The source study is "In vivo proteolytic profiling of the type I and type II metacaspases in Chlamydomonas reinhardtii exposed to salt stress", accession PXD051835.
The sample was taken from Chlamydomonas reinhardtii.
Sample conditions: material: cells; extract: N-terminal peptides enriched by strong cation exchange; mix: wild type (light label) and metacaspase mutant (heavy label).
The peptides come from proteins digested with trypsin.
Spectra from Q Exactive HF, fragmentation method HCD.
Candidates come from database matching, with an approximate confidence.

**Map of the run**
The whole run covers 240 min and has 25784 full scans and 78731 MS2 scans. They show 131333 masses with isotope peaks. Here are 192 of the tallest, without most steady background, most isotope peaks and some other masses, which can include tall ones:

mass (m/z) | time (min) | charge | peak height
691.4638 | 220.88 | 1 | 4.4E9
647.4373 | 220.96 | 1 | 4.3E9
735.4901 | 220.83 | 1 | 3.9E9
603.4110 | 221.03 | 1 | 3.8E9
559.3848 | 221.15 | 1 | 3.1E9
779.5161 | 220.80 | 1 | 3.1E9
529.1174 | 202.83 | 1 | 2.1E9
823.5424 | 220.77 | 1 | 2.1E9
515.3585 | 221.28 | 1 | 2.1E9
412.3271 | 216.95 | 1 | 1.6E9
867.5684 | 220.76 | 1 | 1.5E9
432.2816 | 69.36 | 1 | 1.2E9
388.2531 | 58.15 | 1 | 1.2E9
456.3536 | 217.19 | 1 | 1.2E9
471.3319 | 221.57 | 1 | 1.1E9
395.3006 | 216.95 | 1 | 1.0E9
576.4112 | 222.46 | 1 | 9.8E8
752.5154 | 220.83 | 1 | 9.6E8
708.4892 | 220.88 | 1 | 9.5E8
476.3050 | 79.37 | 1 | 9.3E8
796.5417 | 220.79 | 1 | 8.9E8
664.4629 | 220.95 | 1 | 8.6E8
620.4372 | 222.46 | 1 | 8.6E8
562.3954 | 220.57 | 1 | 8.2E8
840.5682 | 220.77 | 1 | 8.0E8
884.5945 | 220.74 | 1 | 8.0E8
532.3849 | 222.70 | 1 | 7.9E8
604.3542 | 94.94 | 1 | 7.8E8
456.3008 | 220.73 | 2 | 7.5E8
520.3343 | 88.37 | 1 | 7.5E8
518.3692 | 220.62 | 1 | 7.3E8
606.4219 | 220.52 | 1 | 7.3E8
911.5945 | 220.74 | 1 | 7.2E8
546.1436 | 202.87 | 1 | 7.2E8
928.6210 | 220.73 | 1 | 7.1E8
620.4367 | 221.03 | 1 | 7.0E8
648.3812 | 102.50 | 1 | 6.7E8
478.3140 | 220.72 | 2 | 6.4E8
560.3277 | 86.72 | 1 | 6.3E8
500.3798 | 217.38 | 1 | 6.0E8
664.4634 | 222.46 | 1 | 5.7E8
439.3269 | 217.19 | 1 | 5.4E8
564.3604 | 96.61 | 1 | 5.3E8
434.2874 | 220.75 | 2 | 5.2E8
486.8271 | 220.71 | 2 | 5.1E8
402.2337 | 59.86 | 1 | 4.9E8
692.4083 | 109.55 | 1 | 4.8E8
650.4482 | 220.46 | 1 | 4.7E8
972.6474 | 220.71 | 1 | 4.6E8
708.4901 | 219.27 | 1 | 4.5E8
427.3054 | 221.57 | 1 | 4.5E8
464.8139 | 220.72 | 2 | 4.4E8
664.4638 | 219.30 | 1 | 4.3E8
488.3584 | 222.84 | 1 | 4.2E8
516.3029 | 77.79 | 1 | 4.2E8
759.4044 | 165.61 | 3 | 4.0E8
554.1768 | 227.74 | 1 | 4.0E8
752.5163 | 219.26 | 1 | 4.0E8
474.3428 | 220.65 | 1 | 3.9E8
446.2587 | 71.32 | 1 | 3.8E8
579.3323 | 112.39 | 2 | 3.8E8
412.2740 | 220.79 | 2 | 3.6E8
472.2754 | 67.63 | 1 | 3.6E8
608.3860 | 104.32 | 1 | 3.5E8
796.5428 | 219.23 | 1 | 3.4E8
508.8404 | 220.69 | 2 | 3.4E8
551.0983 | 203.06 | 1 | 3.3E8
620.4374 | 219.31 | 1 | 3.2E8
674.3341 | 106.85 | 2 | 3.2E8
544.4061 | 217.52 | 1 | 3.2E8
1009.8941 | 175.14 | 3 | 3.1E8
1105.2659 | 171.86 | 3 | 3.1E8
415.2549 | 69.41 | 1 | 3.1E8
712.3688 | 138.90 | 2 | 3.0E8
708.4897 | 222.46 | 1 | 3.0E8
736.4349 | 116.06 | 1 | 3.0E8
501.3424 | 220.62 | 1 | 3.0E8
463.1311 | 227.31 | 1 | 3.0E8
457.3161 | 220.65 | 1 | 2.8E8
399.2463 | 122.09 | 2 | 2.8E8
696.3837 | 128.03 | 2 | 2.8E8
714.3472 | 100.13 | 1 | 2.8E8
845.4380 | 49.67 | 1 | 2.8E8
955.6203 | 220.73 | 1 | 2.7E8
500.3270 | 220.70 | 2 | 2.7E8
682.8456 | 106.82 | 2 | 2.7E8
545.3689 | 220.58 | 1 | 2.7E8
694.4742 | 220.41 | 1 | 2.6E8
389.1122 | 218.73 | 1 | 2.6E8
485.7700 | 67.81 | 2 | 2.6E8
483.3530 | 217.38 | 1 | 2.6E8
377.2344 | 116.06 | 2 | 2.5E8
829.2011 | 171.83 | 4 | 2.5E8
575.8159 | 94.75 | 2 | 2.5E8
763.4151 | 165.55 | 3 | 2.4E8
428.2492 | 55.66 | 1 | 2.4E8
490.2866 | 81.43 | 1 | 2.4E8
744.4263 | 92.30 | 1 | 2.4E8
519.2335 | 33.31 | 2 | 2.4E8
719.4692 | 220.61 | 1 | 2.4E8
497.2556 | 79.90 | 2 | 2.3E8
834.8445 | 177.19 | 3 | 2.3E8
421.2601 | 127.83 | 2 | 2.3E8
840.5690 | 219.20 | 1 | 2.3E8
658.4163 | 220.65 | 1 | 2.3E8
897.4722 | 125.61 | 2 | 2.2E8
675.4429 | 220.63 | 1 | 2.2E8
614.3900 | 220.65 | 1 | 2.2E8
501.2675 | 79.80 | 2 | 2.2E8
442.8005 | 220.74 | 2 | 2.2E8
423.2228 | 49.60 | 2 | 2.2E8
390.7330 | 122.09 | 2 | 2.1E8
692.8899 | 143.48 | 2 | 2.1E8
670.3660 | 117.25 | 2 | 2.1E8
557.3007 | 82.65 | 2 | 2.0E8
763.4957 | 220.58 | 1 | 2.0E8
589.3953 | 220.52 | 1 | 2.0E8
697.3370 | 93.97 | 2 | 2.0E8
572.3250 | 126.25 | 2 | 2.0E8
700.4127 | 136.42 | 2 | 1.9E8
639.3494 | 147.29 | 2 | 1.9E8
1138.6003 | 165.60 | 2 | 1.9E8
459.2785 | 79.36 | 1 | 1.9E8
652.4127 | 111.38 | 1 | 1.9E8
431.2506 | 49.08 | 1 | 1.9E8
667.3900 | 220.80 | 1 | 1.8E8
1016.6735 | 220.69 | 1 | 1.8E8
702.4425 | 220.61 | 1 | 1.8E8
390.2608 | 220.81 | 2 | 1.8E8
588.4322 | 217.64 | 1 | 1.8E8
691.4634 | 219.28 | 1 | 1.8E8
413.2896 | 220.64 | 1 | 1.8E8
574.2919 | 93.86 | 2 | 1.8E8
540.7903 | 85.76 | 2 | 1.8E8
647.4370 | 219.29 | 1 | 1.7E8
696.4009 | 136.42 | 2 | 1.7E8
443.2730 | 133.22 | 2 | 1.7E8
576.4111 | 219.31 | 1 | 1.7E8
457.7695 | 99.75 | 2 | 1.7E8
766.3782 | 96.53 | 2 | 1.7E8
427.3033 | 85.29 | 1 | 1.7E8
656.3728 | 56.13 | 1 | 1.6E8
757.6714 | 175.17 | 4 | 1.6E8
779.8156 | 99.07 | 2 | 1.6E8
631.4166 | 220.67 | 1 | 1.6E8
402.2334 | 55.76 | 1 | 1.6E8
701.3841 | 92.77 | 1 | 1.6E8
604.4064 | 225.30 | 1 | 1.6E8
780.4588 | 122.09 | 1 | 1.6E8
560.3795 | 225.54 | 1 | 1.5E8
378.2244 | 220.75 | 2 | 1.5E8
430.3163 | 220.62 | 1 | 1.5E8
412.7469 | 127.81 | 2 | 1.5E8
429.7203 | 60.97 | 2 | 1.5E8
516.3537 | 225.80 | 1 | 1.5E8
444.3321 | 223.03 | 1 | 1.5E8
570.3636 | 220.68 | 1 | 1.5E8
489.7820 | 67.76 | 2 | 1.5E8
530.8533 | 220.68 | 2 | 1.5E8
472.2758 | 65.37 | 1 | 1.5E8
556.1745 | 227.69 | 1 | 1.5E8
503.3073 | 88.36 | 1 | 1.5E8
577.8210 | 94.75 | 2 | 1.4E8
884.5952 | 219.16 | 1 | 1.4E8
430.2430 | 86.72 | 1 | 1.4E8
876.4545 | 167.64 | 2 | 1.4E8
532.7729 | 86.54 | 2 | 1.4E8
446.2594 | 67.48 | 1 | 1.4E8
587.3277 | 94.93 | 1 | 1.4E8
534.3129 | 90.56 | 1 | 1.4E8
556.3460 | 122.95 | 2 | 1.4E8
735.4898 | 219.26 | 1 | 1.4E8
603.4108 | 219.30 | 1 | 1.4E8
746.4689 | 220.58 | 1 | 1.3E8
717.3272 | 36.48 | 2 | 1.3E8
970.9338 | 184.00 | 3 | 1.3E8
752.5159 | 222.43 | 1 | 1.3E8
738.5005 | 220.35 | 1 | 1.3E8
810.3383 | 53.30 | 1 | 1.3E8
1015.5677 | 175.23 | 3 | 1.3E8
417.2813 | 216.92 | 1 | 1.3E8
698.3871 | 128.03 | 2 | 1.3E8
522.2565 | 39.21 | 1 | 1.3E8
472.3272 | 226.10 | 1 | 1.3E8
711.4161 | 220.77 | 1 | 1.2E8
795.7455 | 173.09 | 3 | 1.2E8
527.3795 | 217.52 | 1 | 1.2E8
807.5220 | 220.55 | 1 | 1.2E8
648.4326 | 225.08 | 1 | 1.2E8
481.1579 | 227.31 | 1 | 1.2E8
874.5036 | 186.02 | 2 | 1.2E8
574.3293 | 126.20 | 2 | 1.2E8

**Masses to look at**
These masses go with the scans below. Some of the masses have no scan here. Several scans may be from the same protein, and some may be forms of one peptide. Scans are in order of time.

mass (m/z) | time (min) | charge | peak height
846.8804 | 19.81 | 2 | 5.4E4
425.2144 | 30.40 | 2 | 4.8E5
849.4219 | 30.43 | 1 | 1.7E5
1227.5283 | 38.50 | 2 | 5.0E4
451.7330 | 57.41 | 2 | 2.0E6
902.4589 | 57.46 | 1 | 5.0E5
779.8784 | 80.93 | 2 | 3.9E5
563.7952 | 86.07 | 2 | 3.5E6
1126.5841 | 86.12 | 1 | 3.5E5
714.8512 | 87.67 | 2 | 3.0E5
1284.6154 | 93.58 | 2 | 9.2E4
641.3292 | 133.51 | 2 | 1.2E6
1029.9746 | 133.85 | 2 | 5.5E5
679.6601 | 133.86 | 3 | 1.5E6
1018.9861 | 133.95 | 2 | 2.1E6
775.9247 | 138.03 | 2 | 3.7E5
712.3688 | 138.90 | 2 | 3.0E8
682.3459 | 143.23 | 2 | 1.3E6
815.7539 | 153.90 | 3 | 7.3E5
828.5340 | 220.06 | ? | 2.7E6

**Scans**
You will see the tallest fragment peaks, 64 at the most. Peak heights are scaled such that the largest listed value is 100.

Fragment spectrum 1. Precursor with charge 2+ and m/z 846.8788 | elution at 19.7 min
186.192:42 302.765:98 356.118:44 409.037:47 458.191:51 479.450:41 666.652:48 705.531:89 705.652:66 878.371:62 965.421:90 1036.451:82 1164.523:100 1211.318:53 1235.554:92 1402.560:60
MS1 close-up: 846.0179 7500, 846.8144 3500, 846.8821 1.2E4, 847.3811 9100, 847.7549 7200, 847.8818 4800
Leading candidate: NASNAAGAASGSSSGAQER
Estimated probability: 0.60
Other candidates: anything else (confidence 0.40)
Protein: JmjC domain-containing protein (CHLRE_03g175750v5, A0A2K3DXE4), if the peptide is right
Ions assigned: 458.191 (b5), 965.421 (y10), 1036.451 (y11), 1164.523 (y13), 1235.554 (y14)

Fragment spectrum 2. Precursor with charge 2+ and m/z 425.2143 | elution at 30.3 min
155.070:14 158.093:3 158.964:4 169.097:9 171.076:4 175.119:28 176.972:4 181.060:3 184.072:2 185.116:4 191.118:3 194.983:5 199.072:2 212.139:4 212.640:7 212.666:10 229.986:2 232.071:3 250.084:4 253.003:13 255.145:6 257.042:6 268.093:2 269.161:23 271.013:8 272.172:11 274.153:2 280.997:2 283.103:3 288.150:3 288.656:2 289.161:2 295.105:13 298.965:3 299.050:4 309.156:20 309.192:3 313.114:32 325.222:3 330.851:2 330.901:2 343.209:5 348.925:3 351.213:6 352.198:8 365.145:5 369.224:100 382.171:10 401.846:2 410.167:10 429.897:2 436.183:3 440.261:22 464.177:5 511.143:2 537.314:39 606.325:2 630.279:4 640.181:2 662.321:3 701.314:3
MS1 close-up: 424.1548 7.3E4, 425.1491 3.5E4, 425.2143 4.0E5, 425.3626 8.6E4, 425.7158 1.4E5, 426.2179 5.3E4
Leading candidate: (pyro)-QSNPAPPR
Estimated probability: 0.99
Other candidates: none
Protein: Protoporphyrinogen oxidase (Ppx1, Q9T0P9)
Ions assigned: 158.093 (y1-NH3), 169.097 (internal PA), 171.076 (a2), 175.119 (y1), 181.060 (b2-H2O), 199.072 (b2), 255.145 (y2-NH3), 269.161 (y5(2+)), 272.172 (y2), 295.105 (b3-H2O), 313.114 (b3), 351.213 (y3-H2O), 352.198 (y3-NH3), 369.224 (y3), 382.171 (a4), 410.167 (b4), 440.261 (y4), 464.177 (b5-NH3), 537.314 (y5)

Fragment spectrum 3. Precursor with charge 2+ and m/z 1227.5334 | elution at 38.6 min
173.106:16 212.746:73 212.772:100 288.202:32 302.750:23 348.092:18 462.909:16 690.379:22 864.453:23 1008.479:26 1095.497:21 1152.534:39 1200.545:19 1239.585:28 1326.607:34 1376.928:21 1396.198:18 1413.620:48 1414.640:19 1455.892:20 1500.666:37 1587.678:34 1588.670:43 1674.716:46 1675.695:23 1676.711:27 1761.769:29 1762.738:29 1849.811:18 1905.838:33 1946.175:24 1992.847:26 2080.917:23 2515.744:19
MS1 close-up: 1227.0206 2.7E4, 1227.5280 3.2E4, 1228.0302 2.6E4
Leading candidate: no confident match

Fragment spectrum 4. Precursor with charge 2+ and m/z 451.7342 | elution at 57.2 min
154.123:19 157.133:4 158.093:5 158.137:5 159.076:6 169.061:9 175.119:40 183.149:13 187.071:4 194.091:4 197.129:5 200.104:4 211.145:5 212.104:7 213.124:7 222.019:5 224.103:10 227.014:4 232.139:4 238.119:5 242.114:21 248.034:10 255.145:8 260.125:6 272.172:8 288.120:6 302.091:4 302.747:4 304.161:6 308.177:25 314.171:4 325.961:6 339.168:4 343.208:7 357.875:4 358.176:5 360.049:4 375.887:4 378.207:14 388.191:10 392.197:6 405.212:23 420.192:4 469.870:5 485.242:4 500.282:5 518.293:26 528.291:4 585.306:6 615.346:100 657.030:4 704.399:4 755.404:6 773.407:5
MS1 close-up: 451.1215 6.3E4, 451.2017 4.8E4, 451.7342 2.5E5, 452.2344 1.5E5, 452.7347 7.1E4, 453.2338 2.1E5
Leading candidate: (ac)-SGTPLTER
Estimated probability: 0.99
Other candidates: none
Protein: Uncharacterized protein (CHLRE_12g558600v5, A0A2K3D5P3)
Ions assigned: 158.093 (y1-NH3), 159.076 (a2), 169.061 (b2-H2O), 175.119 (y1), 183.149 (internal PL-CO), 187.071 (b2), 211.145 (internal PL), 260.125 (a3), 288.120 (b3), 304.161 (y2), 308.177 (y5(2+)), 378.207 (y7-H2O(2+)), 405.212 (y3), 500.282 (y4-H2O), 518.293 (y4), 615.346 (y5), 755.404 (y7-H2O), 773.407 (y7)

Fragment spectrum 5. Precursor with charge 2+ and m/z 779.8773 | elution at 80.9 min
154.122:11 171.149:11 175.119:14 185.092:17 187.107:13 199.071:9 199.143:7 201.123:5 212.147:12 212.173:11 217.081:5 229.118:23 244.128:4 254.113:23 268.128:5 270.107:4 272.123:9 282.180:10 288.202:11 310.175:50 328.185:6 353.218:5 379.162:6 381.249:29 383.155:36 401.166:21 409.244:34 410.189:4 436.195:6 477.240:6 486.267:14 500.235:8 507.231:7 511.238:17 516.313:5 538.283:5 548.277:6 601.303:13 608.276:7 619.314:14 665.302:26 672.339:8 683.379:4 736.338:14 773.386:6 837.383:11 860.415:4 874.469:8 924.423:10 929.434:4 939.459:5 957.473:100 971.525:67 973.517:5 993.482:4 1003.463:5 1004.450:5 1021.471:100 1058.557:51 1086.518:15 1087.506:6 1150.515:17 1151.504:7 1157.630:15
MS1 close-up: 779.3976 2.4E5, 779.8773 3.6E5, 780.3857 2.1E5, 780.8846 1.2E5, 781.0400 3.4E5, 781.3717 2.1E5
Leading candidate: (pyro)-QVVVEPSTAGTAGM(ox)GR
Estimated probability: 0.99
Other candidates: none
Protein: RRM domain-containing protein (CHLRE_07g338900v5, A0A2K3DKE3)
Ions assigned: 175.119 (y1), 282.180 (a3), 310.175 (b3), 328.185 (internal VVE), 381.249 (a4), 409.244 (b4), 410.189 (y9-H2O(2+)), 436.195 (y4), 507.231 (y5), 511.238 (y11(2+)), 538.283 (b5), 601.303 (y7-CH4SO), 608.276 (y6), 665.302 (y7), 672.339 (y8-CH4SO), 736.338 (y8), 773.386 (y9-CH4SO), 837.383 (y9), 860.415 (y10-CH4SO), 924.423 (y10), 957.473 (y11-CH4SO), 1003.463 (y11-H2O), 1004.450 (y11-NH3), 1021.471 (y11), 1086.518 (y12-CH4SO), 1150.515 (y12)

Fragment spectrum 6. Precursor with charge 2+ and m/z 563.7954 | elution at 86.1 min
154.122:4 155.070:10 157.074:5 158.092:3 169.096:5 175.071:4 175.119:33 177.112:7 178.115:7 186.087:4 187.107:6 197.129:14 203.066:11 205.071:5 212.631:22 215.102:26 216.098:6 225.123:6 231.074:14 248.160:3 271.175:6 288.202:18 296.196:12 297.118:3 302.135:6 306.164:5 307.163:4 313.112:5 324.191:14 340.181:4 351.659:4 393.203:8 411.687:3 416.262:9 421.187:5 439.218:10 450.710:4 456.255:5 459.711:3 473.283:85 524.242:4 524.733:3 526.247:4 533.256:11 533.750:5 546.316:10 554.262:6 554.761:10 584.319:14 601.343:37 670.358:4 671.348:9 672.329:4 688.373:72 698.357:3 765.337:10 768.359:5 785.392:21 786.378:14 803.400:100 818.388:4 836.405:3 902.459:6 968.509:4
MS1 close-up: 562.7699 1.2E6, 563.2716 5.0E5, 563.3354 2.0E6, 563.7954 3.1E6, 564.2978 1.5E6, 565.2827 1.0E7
Leading candidate: (pyro)-QLVDSQGQLR
Estimated probability: 0.99
Other candidates: none
Protein: Uncharacterized protein (CHLRE_06g255100v5, A0A2K3DMB8)
Ions assigned: 158.092 (y1-NH3), 175.071 (internal DS-CO), 175.119 (y1), 186.087 (internal QG), 187.107 (internal VD-CO), 197.129 (a2), 203.066 (internal DS), 215.102 (internal VD), 216.098 (internal SQ), 225.123 (b2), 271.175 (y2-NH3), 288.202 (y2), 296.196 (a3), 302.135 (internal VDS), 307.163 (b3-NH3), 324.191 (b3), 393.203 (y7-H2O(2+)), 416.262 (y3), 439.218 (b4), 456.255 (y4-NH3), 473.283 (y4), 526.247 (b5), 584.319 (y5-NH3), 601.343 (y5), 670.358 (y6-H2O), 671.348 (y6-NH3), 688.373 (y6), 785.392 (y7-H2O), 786.378 (y7-NH3), 803.400 (y7), 902.459 (y8)

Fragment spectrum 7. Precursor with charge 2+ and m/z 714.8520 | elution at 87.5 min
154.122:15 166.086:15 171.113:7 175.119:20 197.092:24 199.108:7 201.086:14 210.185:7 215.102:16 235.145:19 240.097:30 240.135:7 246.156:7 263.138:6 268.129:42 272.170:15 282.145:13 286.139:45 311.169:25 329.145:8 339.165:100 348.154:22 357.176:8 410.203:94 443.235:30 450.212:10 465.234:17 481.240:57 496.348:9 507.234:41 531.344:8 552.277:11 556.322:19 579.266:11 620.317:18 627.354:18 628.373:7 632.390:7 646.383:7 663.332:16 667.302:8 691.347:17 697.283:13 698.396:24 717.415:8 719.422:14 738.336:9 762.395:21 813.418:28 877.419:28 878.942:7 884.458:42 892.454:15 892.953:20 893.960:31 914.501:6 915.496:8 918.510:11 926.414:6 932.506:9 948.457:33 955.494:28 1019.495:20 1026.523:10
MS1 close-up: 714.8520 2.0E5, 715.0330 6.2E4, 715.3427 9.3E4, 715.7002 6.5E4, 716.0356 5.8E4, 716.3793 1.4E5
Leading candidate: (pyro)-QQVAAADAALGGM(ox)AR
Estimated probability: 0.99
Other candidates: none
Protein: Mediator of RNA polymerase II transcription subunit 7 (CHLRE_01g062902v5, A0A2K3E8H1)
Ions assigned: 171.113 (internal VA), 175.119 (y1), 240.097 (b2), 246.156 (y2), 311.169 (a3), 329.145 (internal AAAD), 339.165 (b3), 410.203 (b4), 443.235 (y5-CH4SO), 450.212 (y4), 481.240 (b5), 507.234 (y5), 552.277 (b6), 556.322 (y6-CH4SO), 620.317 (y6), 627.354 (y7-CH4SO), 667.302 (b7), 691.347 (y7), 698.396 (y8-CH4SO), 738.336 (b8), 762.395 (y8), 813.418 (y9-CH4SO), 877.419 (y9), 884.458 (y10-CH4SO), 948.457 (y10), 955.494 (y11-CH4SO), 1019.495 (y11)

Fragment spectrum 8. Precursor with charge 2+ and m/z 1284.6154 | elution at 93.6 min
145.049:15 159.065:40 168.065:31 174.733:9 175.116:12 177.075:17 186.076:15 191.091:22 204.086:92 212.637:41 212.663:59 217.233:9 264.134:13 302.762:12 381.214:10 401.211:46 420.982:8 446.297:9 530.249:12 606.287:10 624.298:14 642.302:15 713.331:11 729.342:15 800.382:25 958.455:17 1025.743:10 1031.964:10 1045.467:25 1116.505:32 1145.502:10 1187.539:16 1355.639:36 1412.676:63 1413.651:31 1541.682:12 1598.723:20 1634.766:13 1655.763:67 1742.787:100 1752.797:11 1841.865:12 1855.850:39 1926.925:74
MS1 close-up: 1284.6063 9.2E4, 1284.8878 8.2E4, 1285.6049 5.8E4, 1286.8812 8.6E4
Leading candidate: GDAPTTVALSGGEGPAAASSAAAQEPER
Estimated probability: 0.90
Other candidates: none
Protein: JmjC domain-containing protein (CHLRE_03g175750v5, A0A2K3DXE4)
Ions assigned: 175.116 (y1), 401.211 (y3), 530.249 (y4), 624.298 (b7-H2O), 642.302 (b7), 713.331 (b8), 729.342 (y6), 800.382 (y7), 958.455 (y9), 1045.467 (y10), 1116.505 (y11), 1187.539 (y12), 1355.639 (y14), 1412.676 (y15), 1541.682 (y16), 1598.723 (y17), 1655.763 (y18), 1742.787 (y19), 1855.850 (y20), 1926.925 (y21)

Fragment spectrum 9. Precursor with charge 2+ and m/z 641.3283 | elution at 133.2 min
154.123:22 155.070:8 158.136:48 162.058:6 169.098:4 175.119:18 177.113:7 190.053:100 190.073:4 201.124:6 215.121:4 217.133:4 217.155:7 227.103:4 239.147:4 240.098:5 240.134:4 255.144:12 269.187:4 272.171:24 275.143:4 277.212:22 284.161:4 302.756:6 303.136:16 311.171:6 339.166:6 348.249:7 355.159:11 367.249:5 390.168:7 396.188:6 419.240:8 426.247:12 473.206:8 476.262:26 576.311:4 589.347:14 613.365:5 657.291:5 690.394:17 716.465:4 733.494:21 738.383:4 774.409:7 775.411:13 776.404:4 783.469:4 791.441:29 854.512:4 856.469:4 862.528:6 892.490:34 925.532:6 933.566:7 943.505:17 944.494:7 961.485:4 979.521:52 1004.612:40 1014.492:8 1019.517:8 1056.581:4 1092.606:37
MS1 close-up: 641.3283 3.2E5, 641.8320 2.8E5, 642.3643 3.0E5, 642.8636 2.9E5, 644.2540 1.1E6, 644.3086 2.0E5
Leading candidate: (ac)-M(ox)LSTTTIGFPR
Estimated probability: 0.99
Other candidates: none
Protein: 5-methyltetrahydropteroyltriglutamate--homocysteine S-methyltransferase (CHLRE_03g180750v5, A8JH37)
Ions assigned: 162.058 (a1), 175.119 (y1), 190.053 (b1), 201.124 (internal LS), 255.144 (y2-NH3), 272.171 (y2), 275.143 (a2), 303.136 (b2), 390.168 (b3), 419.240 (y3), 473.206 (b4-H2O), 476.262 (y4), 589.347 (y5), 690.394 (y6), 774.409 (y7-NH3), 791.441 (y7), 892.490 (y8), 979.521 (y9), 1092.606 (y10)

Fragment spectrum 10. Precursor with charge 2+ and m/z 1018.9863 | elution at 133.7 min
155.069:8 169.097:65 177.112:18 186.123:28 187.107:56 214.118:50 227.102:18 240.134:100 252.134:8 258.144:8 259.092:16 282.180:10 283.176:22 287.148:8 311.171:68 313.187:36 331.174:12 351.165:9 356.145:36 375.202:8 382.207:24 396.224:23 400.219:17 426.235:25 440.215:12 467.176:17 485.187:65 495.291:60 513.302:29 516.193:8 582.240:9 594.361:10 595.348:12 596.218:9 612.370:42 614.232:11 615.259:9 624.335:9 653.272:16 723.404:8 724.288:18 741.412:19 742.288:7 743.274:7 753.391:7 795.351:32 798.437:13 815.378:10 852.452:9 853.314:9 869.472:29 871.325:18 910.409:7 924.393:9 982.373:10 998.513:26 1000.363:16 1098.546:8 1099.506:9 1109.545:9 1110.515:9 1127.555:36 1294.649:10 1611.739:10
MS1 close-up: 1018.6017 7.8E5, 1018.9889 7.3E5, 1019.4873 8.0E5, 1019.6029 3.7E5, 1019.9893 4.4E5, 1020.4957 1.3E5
Leading candidate: NVVSLVEGAEEPEEEPAAAP
Estimated probability: 0.99
Other candidates: none
Protein: Uncharacterized protein (CHLRE_03g201750v5, A0A2K3DZC1)
Ions assigned: 169.097 (y2-H2O), 186.123 (a2), 187.107 (y2), 214.118 (b2), 227.102 (internal EP), 240.134 (y3-H2O), 258.144 (y3), 259.092 (internal EE), 311.171 (y4-H2O), 313.187 (b3), 356.145 (internal EEP), 382.207 (b4-H2O), 400.219 (b4), 426.235 (y5), 485.187 (internal EEPE), 495.291 (b5-H2O), 513.302 (b5), 582.240 (internal PEEEP), 594.361 (b6-H2O), 595.348 (b6-NH3), 612.370 (b6), 653.272 (internal PEEEPA), 723.404 (b7-H2O), 741.412 (b7), 795.351 (y8-H2O), 798.437 (b8), 852.452 (b9-NH3), 869.472 (b9), 910.409 (y9), 998.513 (b10), 1109.545 (b11-H2O), 1127.555 (b11), 1611.739 (b15)

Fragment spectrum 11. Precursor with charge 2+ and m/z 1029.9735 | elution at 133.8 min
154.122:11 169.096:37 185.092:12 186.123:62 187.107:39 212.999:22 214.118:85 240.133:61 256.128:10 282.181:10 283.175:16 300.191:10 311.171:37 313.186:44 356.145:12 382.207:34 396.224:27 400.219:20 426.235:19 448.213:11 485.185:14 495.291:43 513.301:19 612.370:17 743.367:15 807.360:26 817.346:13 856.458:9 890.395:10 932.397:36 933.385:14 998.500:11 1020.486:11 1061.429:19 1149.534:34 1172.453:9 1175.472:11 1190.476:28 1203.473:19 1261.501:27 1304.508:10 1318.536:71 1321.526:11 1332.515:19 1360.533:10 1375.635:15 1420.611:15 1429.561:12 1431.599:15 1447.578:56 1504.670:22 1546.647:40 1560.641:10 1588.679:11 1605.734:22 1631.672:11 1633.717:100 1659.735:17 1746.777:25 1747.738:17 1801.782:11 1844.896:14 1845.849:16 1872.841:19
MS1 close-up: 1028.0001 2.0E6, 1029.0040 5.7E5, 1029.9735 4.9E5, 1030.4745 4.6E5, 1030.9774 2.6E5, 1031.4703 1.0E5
Compared with scan 10, the neutral mass is about 21.97 Da heavier. Recurring here: that scan's b2, b3, b4, b5, b6, y2 and y5. Shifted by that mass: scan 10's b11 to 1149.534, b15 to 1633.717.
Leading candidate: NVVSLVEGAEEPEEEPAAAP with a sodium ion in place of a proton (+21.982 Da) (unlocalised)
Estimated probability: 0.90
Other candidates: none
Protein: Uncharacterized protein (CHLRE_03g201750v5, A0A2K3DZC1)
Ions assigned: 169.096 (y2-H2O), 186.123 (a2), 187.107 (y2), 214.118 (b2), 240.133 (y3-H2O), 282.181 (internal VSL-H2O), 300.191 (internal VSL), 311.171 (y4-H2O), 313.186 (b3), 356.145 (internal PEE), 382.207 (b4-H2O), 400.219 (b4), 426.235 (y5), 485.185 (internal PEEE), 495.291 (b5-H2O), 513.301 (b5), 612.370 (b6), 1061.429 (y10), 1149.534 (b11), 1190.476 (y11), 1261.501 (y12), 1318.536 (y13), 1375.635 (b13), 1429.561 (y14-H2O), 1447.578 (y14), 1504.670 (b14), 1546.647 (y15), 1633.717 (b15), 1659.735 (y16), 1746.777 (y17), 1845.849 (y18), 1872.841 (b18)

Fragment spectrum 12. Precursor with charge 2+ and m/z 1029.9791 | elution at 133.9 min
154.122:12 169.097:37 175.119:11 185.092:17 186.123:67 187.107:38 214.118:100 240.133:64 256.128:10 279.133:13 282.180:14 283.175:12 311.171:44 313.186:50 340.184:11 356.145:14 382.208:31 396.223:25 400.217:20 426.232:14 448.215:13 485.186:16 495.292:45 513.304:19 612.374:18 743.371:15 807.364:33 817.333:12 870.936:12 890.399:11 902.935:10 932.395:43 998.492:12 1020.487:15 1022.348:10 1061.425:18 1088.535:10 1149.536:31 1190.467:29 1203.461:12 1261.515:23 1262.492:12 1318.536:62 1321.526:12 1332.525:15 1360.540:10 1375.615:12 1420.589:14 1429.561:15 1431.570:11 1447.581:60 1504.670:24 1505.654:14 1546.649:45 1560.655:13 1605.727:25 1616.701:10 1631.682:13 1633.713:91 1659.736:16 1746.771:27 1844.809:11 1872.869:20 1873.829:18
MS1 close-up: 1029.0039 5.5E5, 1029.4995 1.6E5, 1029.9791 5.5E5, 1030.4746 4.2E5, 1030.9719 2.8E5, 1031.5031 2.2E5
The same precursor as scan 11 and at about the same time. A modification may sit on another residue here, which would move the fragments between the two sites. The peaks in common include scan 11's y5, y11, y12, y13, y14, y15, y16 and y17.
Leading candidate: NVVSLVEGAEEPEEEPAAAP, carrying a sodium ion in place of a proton (+21.982 Da) at an undetermined site
Estimated probability: 0.90
Other candidates: none
Protein: Uncharacterized protein (CHLRE_03g201750v5, A0A2K3DZC1)
Ions assigned: 169.097 (y2-H2O), 186.123 (a2), 187.107 (y2), 214.118 (b2), 240.133 (y3-H2O), 311.171 (y4-H2O), 313.186 (b3), 356.145 (internal EPE), 382.208 (b4-H2O), 400.217 (b4), 426.232 (y5), 485.186 (internal EPEE), 495.292 (b5-H2O), 513.304 (b5), 612.374 (b6), 1020.487 (b10), 1149.536 (b11), 1190.467 (y11), 1261.515 (y12), 1318.536 (y13), 1375.615 (b13), 1429.561 (y14-H2O), 1447.581 (y14), 1504.670 (b14), 1546.649 (y15), 1605.727 (a15), 1616.701 (b15-NH3), 1633.713 (b15), 1659.736 (y16), 1746.771 (y17)

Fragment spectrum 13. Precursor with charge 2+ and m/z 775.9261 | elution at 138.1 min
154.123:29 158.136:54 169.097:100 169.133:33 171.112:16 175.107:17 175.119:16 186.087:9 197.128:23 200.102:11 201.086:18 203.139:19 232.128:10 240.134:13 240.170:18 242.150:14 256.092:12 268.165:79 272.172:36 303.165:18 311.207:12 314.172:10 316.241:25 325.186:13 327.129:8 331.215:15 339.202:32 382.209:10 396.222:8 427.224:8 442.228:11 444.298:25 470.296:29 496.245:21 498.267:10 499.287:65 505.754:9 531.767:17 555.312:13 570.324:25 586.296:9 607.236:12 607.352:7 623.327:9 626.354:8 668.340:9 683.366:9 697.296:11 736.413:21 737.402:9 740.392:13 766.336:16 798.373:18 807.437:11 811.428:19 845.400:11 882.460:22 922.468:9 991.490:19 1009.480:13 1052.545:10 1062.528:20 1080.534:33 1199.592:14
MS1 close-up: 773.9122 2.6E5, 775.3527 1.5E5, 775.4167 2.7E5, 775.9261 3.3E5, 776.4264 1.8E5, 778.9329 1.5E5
Leading candidate: AELQLAGGAAVAPVAGGV
Estimated probability: 0.99
Other candidates: none
Protein: 5-methyltetrahydropteroyltriglutamate--homocysteine S-methyltransferase (CHLRE_03g180750v5, A8JH37)
Ions assigned: 175.107 (y2), 186.087 (internal AGG), 200.102 (internal GAA), 201.086 (b2), 232.128 (y3), 242.150 (internal LAG), 268.165 (internal VAP), 303.165 (y4), 314.172 (b3), 325.186 (internal PVAG), 339.202 (internal AVAP), 382.209 (internal PVAGG), 442.228 (b4), 499.287 (y6), 555.312 (b5), 570.324 (y7), 626.354 (b6), 683.366 (b7), 740.392 (b8), 811.428 (b9), 882.460 (b10)

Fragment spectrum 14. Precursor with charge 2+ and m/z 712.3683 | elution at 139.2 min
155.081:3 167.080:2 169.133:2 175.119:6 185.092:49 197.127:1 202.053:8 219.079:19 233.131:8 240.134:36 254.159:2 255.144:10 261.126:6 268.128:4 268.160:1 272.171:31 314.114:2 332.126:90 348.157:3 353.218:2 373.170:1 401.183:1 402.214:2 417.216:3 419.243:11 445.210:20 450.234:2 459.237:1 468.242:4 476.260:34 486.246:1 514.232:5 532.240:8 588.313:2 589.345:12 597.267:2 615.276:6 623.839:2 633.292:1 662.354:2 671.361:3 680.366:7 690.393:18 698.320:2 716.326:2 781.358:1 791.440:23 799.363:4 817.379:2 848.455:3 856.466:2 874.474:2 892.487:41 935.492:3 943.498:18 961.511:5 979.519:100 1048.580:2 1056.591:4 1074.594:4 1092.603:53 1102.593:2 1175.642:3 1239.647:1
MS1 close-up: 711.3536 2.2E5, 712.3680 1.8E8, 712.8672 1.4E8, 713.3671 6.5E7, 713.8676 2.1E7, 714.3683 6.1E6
Compared with scan 9, this peptide measures about 142.08 Da heavier. Recurring here: that scan's y3, y4, y5, y6, y7, y8, y9 and y10. Shifted by that mass: that scan's b1 to 332.126 (b3 here), b2 to 445.210 (b4 here), b3 to 532.240 (b5 here).
Leading candidate: (ac)-AAM(ox)LSTTTIGFPR
Estimated probability: 0.99
Other candidates: none
Protein: 5-methyltetrahydropteroyltriglutamate--homocysteine S-methyltransferase (CHLRE_03g180750v5, A8JH37)
Ions assigned: 167.080 (b2-H2O), 175.119 (y1), 185.092 (b2), 219.079 (internal AM(ox)), 233.131 (internal M(ox)L-CO), 254.159 (y2-H2O), 255.144 (y2-NH3), 261.126 (internal M(ox)L), 268.128 (b3-CH4SO), 272.171 (y2), 314.114 (b3-H2O), 332.126 (b3), 348.157 (internal M(ox)LS), 402.214 (y3-NH3), 417.216 (a4), 419.243 (y3), 445.210 (b4), 459.237 (y4-NH3), 468.242 (b5-CH4SO), 476.260 (y4), 514.232 (b5-H2O), 532.240 (b5), 589.345 (y5), 615.276 (b6-H2O), 633.292 (b6), 680.366 (prec-CH4SO(2+)), 690.393 (y6), 716.326 (b7-H2O), 791.440 (y7), 817.379 (b8-H2O), 874.474 (y8-H2O), 892.487 (y8), 961.511 (y9-H2O), 979.519 (y9), 1074.594 (y10-H2O), 1092.603 (y10), 1175.642 (y11-CH4SO), 1239.647 (y11)

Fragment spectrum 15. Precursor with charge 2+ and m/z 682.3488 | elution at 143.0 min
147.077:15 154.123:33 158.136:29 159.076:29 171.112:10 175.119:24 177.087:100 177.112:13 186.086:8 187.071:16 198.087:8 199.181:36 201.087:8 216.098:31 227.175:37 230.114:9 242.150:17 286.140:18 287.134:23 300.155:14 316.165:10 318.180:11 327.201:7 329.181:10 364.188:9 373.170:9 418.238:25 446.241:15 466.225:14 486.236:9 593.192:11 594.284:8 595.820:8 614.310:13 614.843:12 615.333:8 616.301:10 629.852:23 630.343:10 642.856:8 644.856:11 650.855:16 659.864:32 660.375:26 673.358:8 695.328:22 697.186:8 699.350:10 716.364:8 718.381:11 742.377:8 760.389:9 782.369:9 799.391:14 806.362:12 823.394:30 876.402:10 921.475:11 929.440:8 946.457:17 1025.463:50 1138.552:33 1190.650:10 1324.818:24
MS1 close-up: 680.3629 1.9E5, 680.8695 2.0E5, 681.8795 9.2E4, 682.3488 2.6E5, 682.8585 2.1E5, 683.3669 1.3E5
Leading candidate: ADVSQLQGFLGASA
Estimated probability: 0.95
Other candidates: none
Protein: Tyrosine specific protein phosphatases domain-containing protein (CHLRE_02g077650v5, A8IAA3)
Ions assigned: 159.076 (a2), 177.087 (y2), 187.071 (b2), 198.087 (internal GAS-H2O), 216.098 (internal GAS), 230.114 (y3-H2O), 242.150 (internal LGA), 286.140 (b3), 287.134 (y4-H2O), 318.180 (internal GFL), 329.181 (internal SQL), 373.170 (b4), 446.241 (internal LQGF), 614.310 (b6), 742.377 (b7), 782.369 (b8-NH3), 799.391 (b8), 929.440 (b9-NH3), 946.457 (b9)

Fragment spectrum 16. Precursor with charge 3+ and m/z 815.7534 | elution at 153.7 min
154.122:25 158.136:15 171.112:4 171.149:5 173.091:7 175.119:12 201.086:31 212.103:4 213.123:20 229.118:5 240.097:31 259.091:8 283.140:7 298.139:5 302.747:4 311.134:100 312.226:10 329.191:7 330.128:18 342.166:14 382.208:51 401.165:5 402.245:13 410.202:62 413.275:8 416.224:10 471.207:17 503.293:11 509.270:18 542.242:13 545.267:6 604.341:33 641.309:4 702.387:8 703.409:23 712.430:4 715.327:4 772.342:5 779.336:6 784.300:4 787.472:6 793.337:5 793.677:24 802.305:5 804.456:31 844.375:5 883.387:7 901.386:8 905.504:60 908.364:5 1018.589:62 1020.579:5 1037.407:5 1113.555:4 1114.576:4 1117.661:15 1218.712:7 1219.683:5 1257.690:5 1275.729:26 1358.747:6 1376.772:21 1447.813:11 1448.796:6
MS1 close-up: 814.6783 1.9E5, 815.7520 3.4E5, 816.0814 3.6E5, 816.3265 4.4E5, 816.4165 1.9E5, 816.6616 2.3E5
Leading candidate: (pyro)-QQAVVEDSGTATGTVITTVTTGGIR
Estimated probability: 0.99
Other candidates: none
Protein: Uncharacterized protein (CHLRE_12g505650v5, A0A2K3D2Y6)
Ions assigned: 171.112 (internal AV), 173.091 (internal TA), 175.119 (y1), 212.103 (a2), 229.118 (internal VE), 240.097 (b2), 283.140 (a3), 311.134 (b3), 382.208 (a4), 402.245 (y4), 410.202 (b4), 503.293 (y5), 509.270 (b5), 604.341 (y6), 703.409 (y7), 804.456 (y8), 905.504 (y9), 1018.589 (y10), 1117.661 (y11), 1218.712 (y12), 1275.729 (y13), 1376.772 (y14), 1447.813 (y15)

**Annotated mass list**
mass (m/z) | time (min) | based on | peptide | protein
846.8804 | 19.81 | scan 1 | NASNAAGAASGSSSGAQER (uncertain) | JmjC domain-containing protein (A0A2K3DXE4), if the peptide is right
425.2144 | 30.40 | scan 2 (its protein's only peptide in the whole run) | (pyro)-QSNPAPPR | Ppx1 (rests on one peptide)
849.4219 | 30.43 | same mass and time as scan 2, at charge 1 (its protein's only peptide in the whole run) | (pyro)-QSNPAPPR | Ppx1 (rests on one peptide)
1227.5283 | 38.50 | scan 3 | unassigned | -
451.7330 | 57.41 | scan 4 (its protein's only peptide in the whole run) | (ac)-SGTPLTER | Uncharacterized protein (A0A2K3D5P3) (rests on one peptide)
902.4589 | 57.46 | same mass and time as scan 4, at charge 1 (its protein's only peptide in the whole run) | (ac)-SGTPLTER | Uncharacterized protein (A0A2K3D5P3) (rests on one peptide)
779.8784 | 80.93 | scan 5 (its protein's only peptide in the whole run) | (pyro)-QVVVEPSTAGTAGM(ox)GR | RRM domain-containing protein (A0A2K3DKE3) (rests on one peptide)
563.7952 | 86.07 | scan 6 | (pyro)-QLVDSQGQLR | Uncharacterized protein (A0A2K3DMB8)
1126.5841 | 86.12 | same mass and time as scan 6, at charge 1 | (pyro)-QLVDSQGQLR | Uncharacterized protein (A0A2K3DMB8)
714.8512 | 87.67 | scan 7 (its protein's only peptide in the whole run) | (pyro)-QQVAAADAALGGM(ox)AR | Mediator of RNA polymerase II transcription subunit 7 (A0A2K3E8H1) (rests on one peptide)
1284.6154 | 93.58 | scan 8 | GDAPTTVALSGGEGPAAASSAAAQEPER | JmjC domain-containing protein (A0A2K3DXE4)
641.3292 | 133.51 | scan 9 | (ac)-M(ox)LSTTTIGFPR | 5-methyltetrahydropteroyltriglutamate--homocysteine S-methyltransferase (A8JH37)
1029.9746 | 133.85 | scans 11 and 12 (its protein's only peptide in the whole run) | NVVSLVEGAEEPEEEPAAAP, carrying a sodium ion in place of a proton (+21.982 Da) at an undetermined site | Uncharacterized protein (A0A2K3DZC1) (rests on one peptide)
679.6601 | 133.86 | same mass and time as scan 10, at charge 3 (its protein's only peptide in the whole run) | NVVSLVEGAEEPEEEPAAAP | Uncharacterized protein (A0A2K3DZC1) (rests on one peptide)
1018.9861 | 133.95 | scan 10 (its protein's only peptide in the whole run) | NVVSLVEGAEEPEEEPAAAP | Uncharacterized protein (A0A2K3DZC1) (rests on one peptide)
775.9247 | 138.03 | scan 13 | AELQLAGGAAVAPVAGGV | 5-methyltetrahydropteroyltriglutamate--homocysteine S-methyltransferase (A8JH37)
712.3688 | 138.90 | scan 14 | (ac)-AAM(ox)LSTTTIGFPR | 5-methyltetrahydropteroyltriglutamate--homocysteine S-methyltransferase (A8JH37)
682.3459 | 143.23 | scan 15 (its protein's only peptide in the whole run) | ADVSQLQGFLGASA | Tyrosine specific protein phosphatases domain-containing protein (A8IAA3) (rests on one peptide)
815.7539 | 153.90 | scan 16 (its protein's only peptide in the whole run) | (pyro)-QQAVVEDSGTATGTVITTVTTGGIR | Uncharacterized protein (A0A2K3D2Y6) (rests on one peptide)
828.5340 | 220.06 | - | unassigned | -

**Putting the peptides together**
- Scans 9, 13 and 14: 3 peptides of 5-methyltetrahydropteroyltriglutamate--homocysteine S-methyltransferase (CHLRE_03g180750v5, A8JH37). These scans cover residues 2-14 and 775-792 of its 815 residues.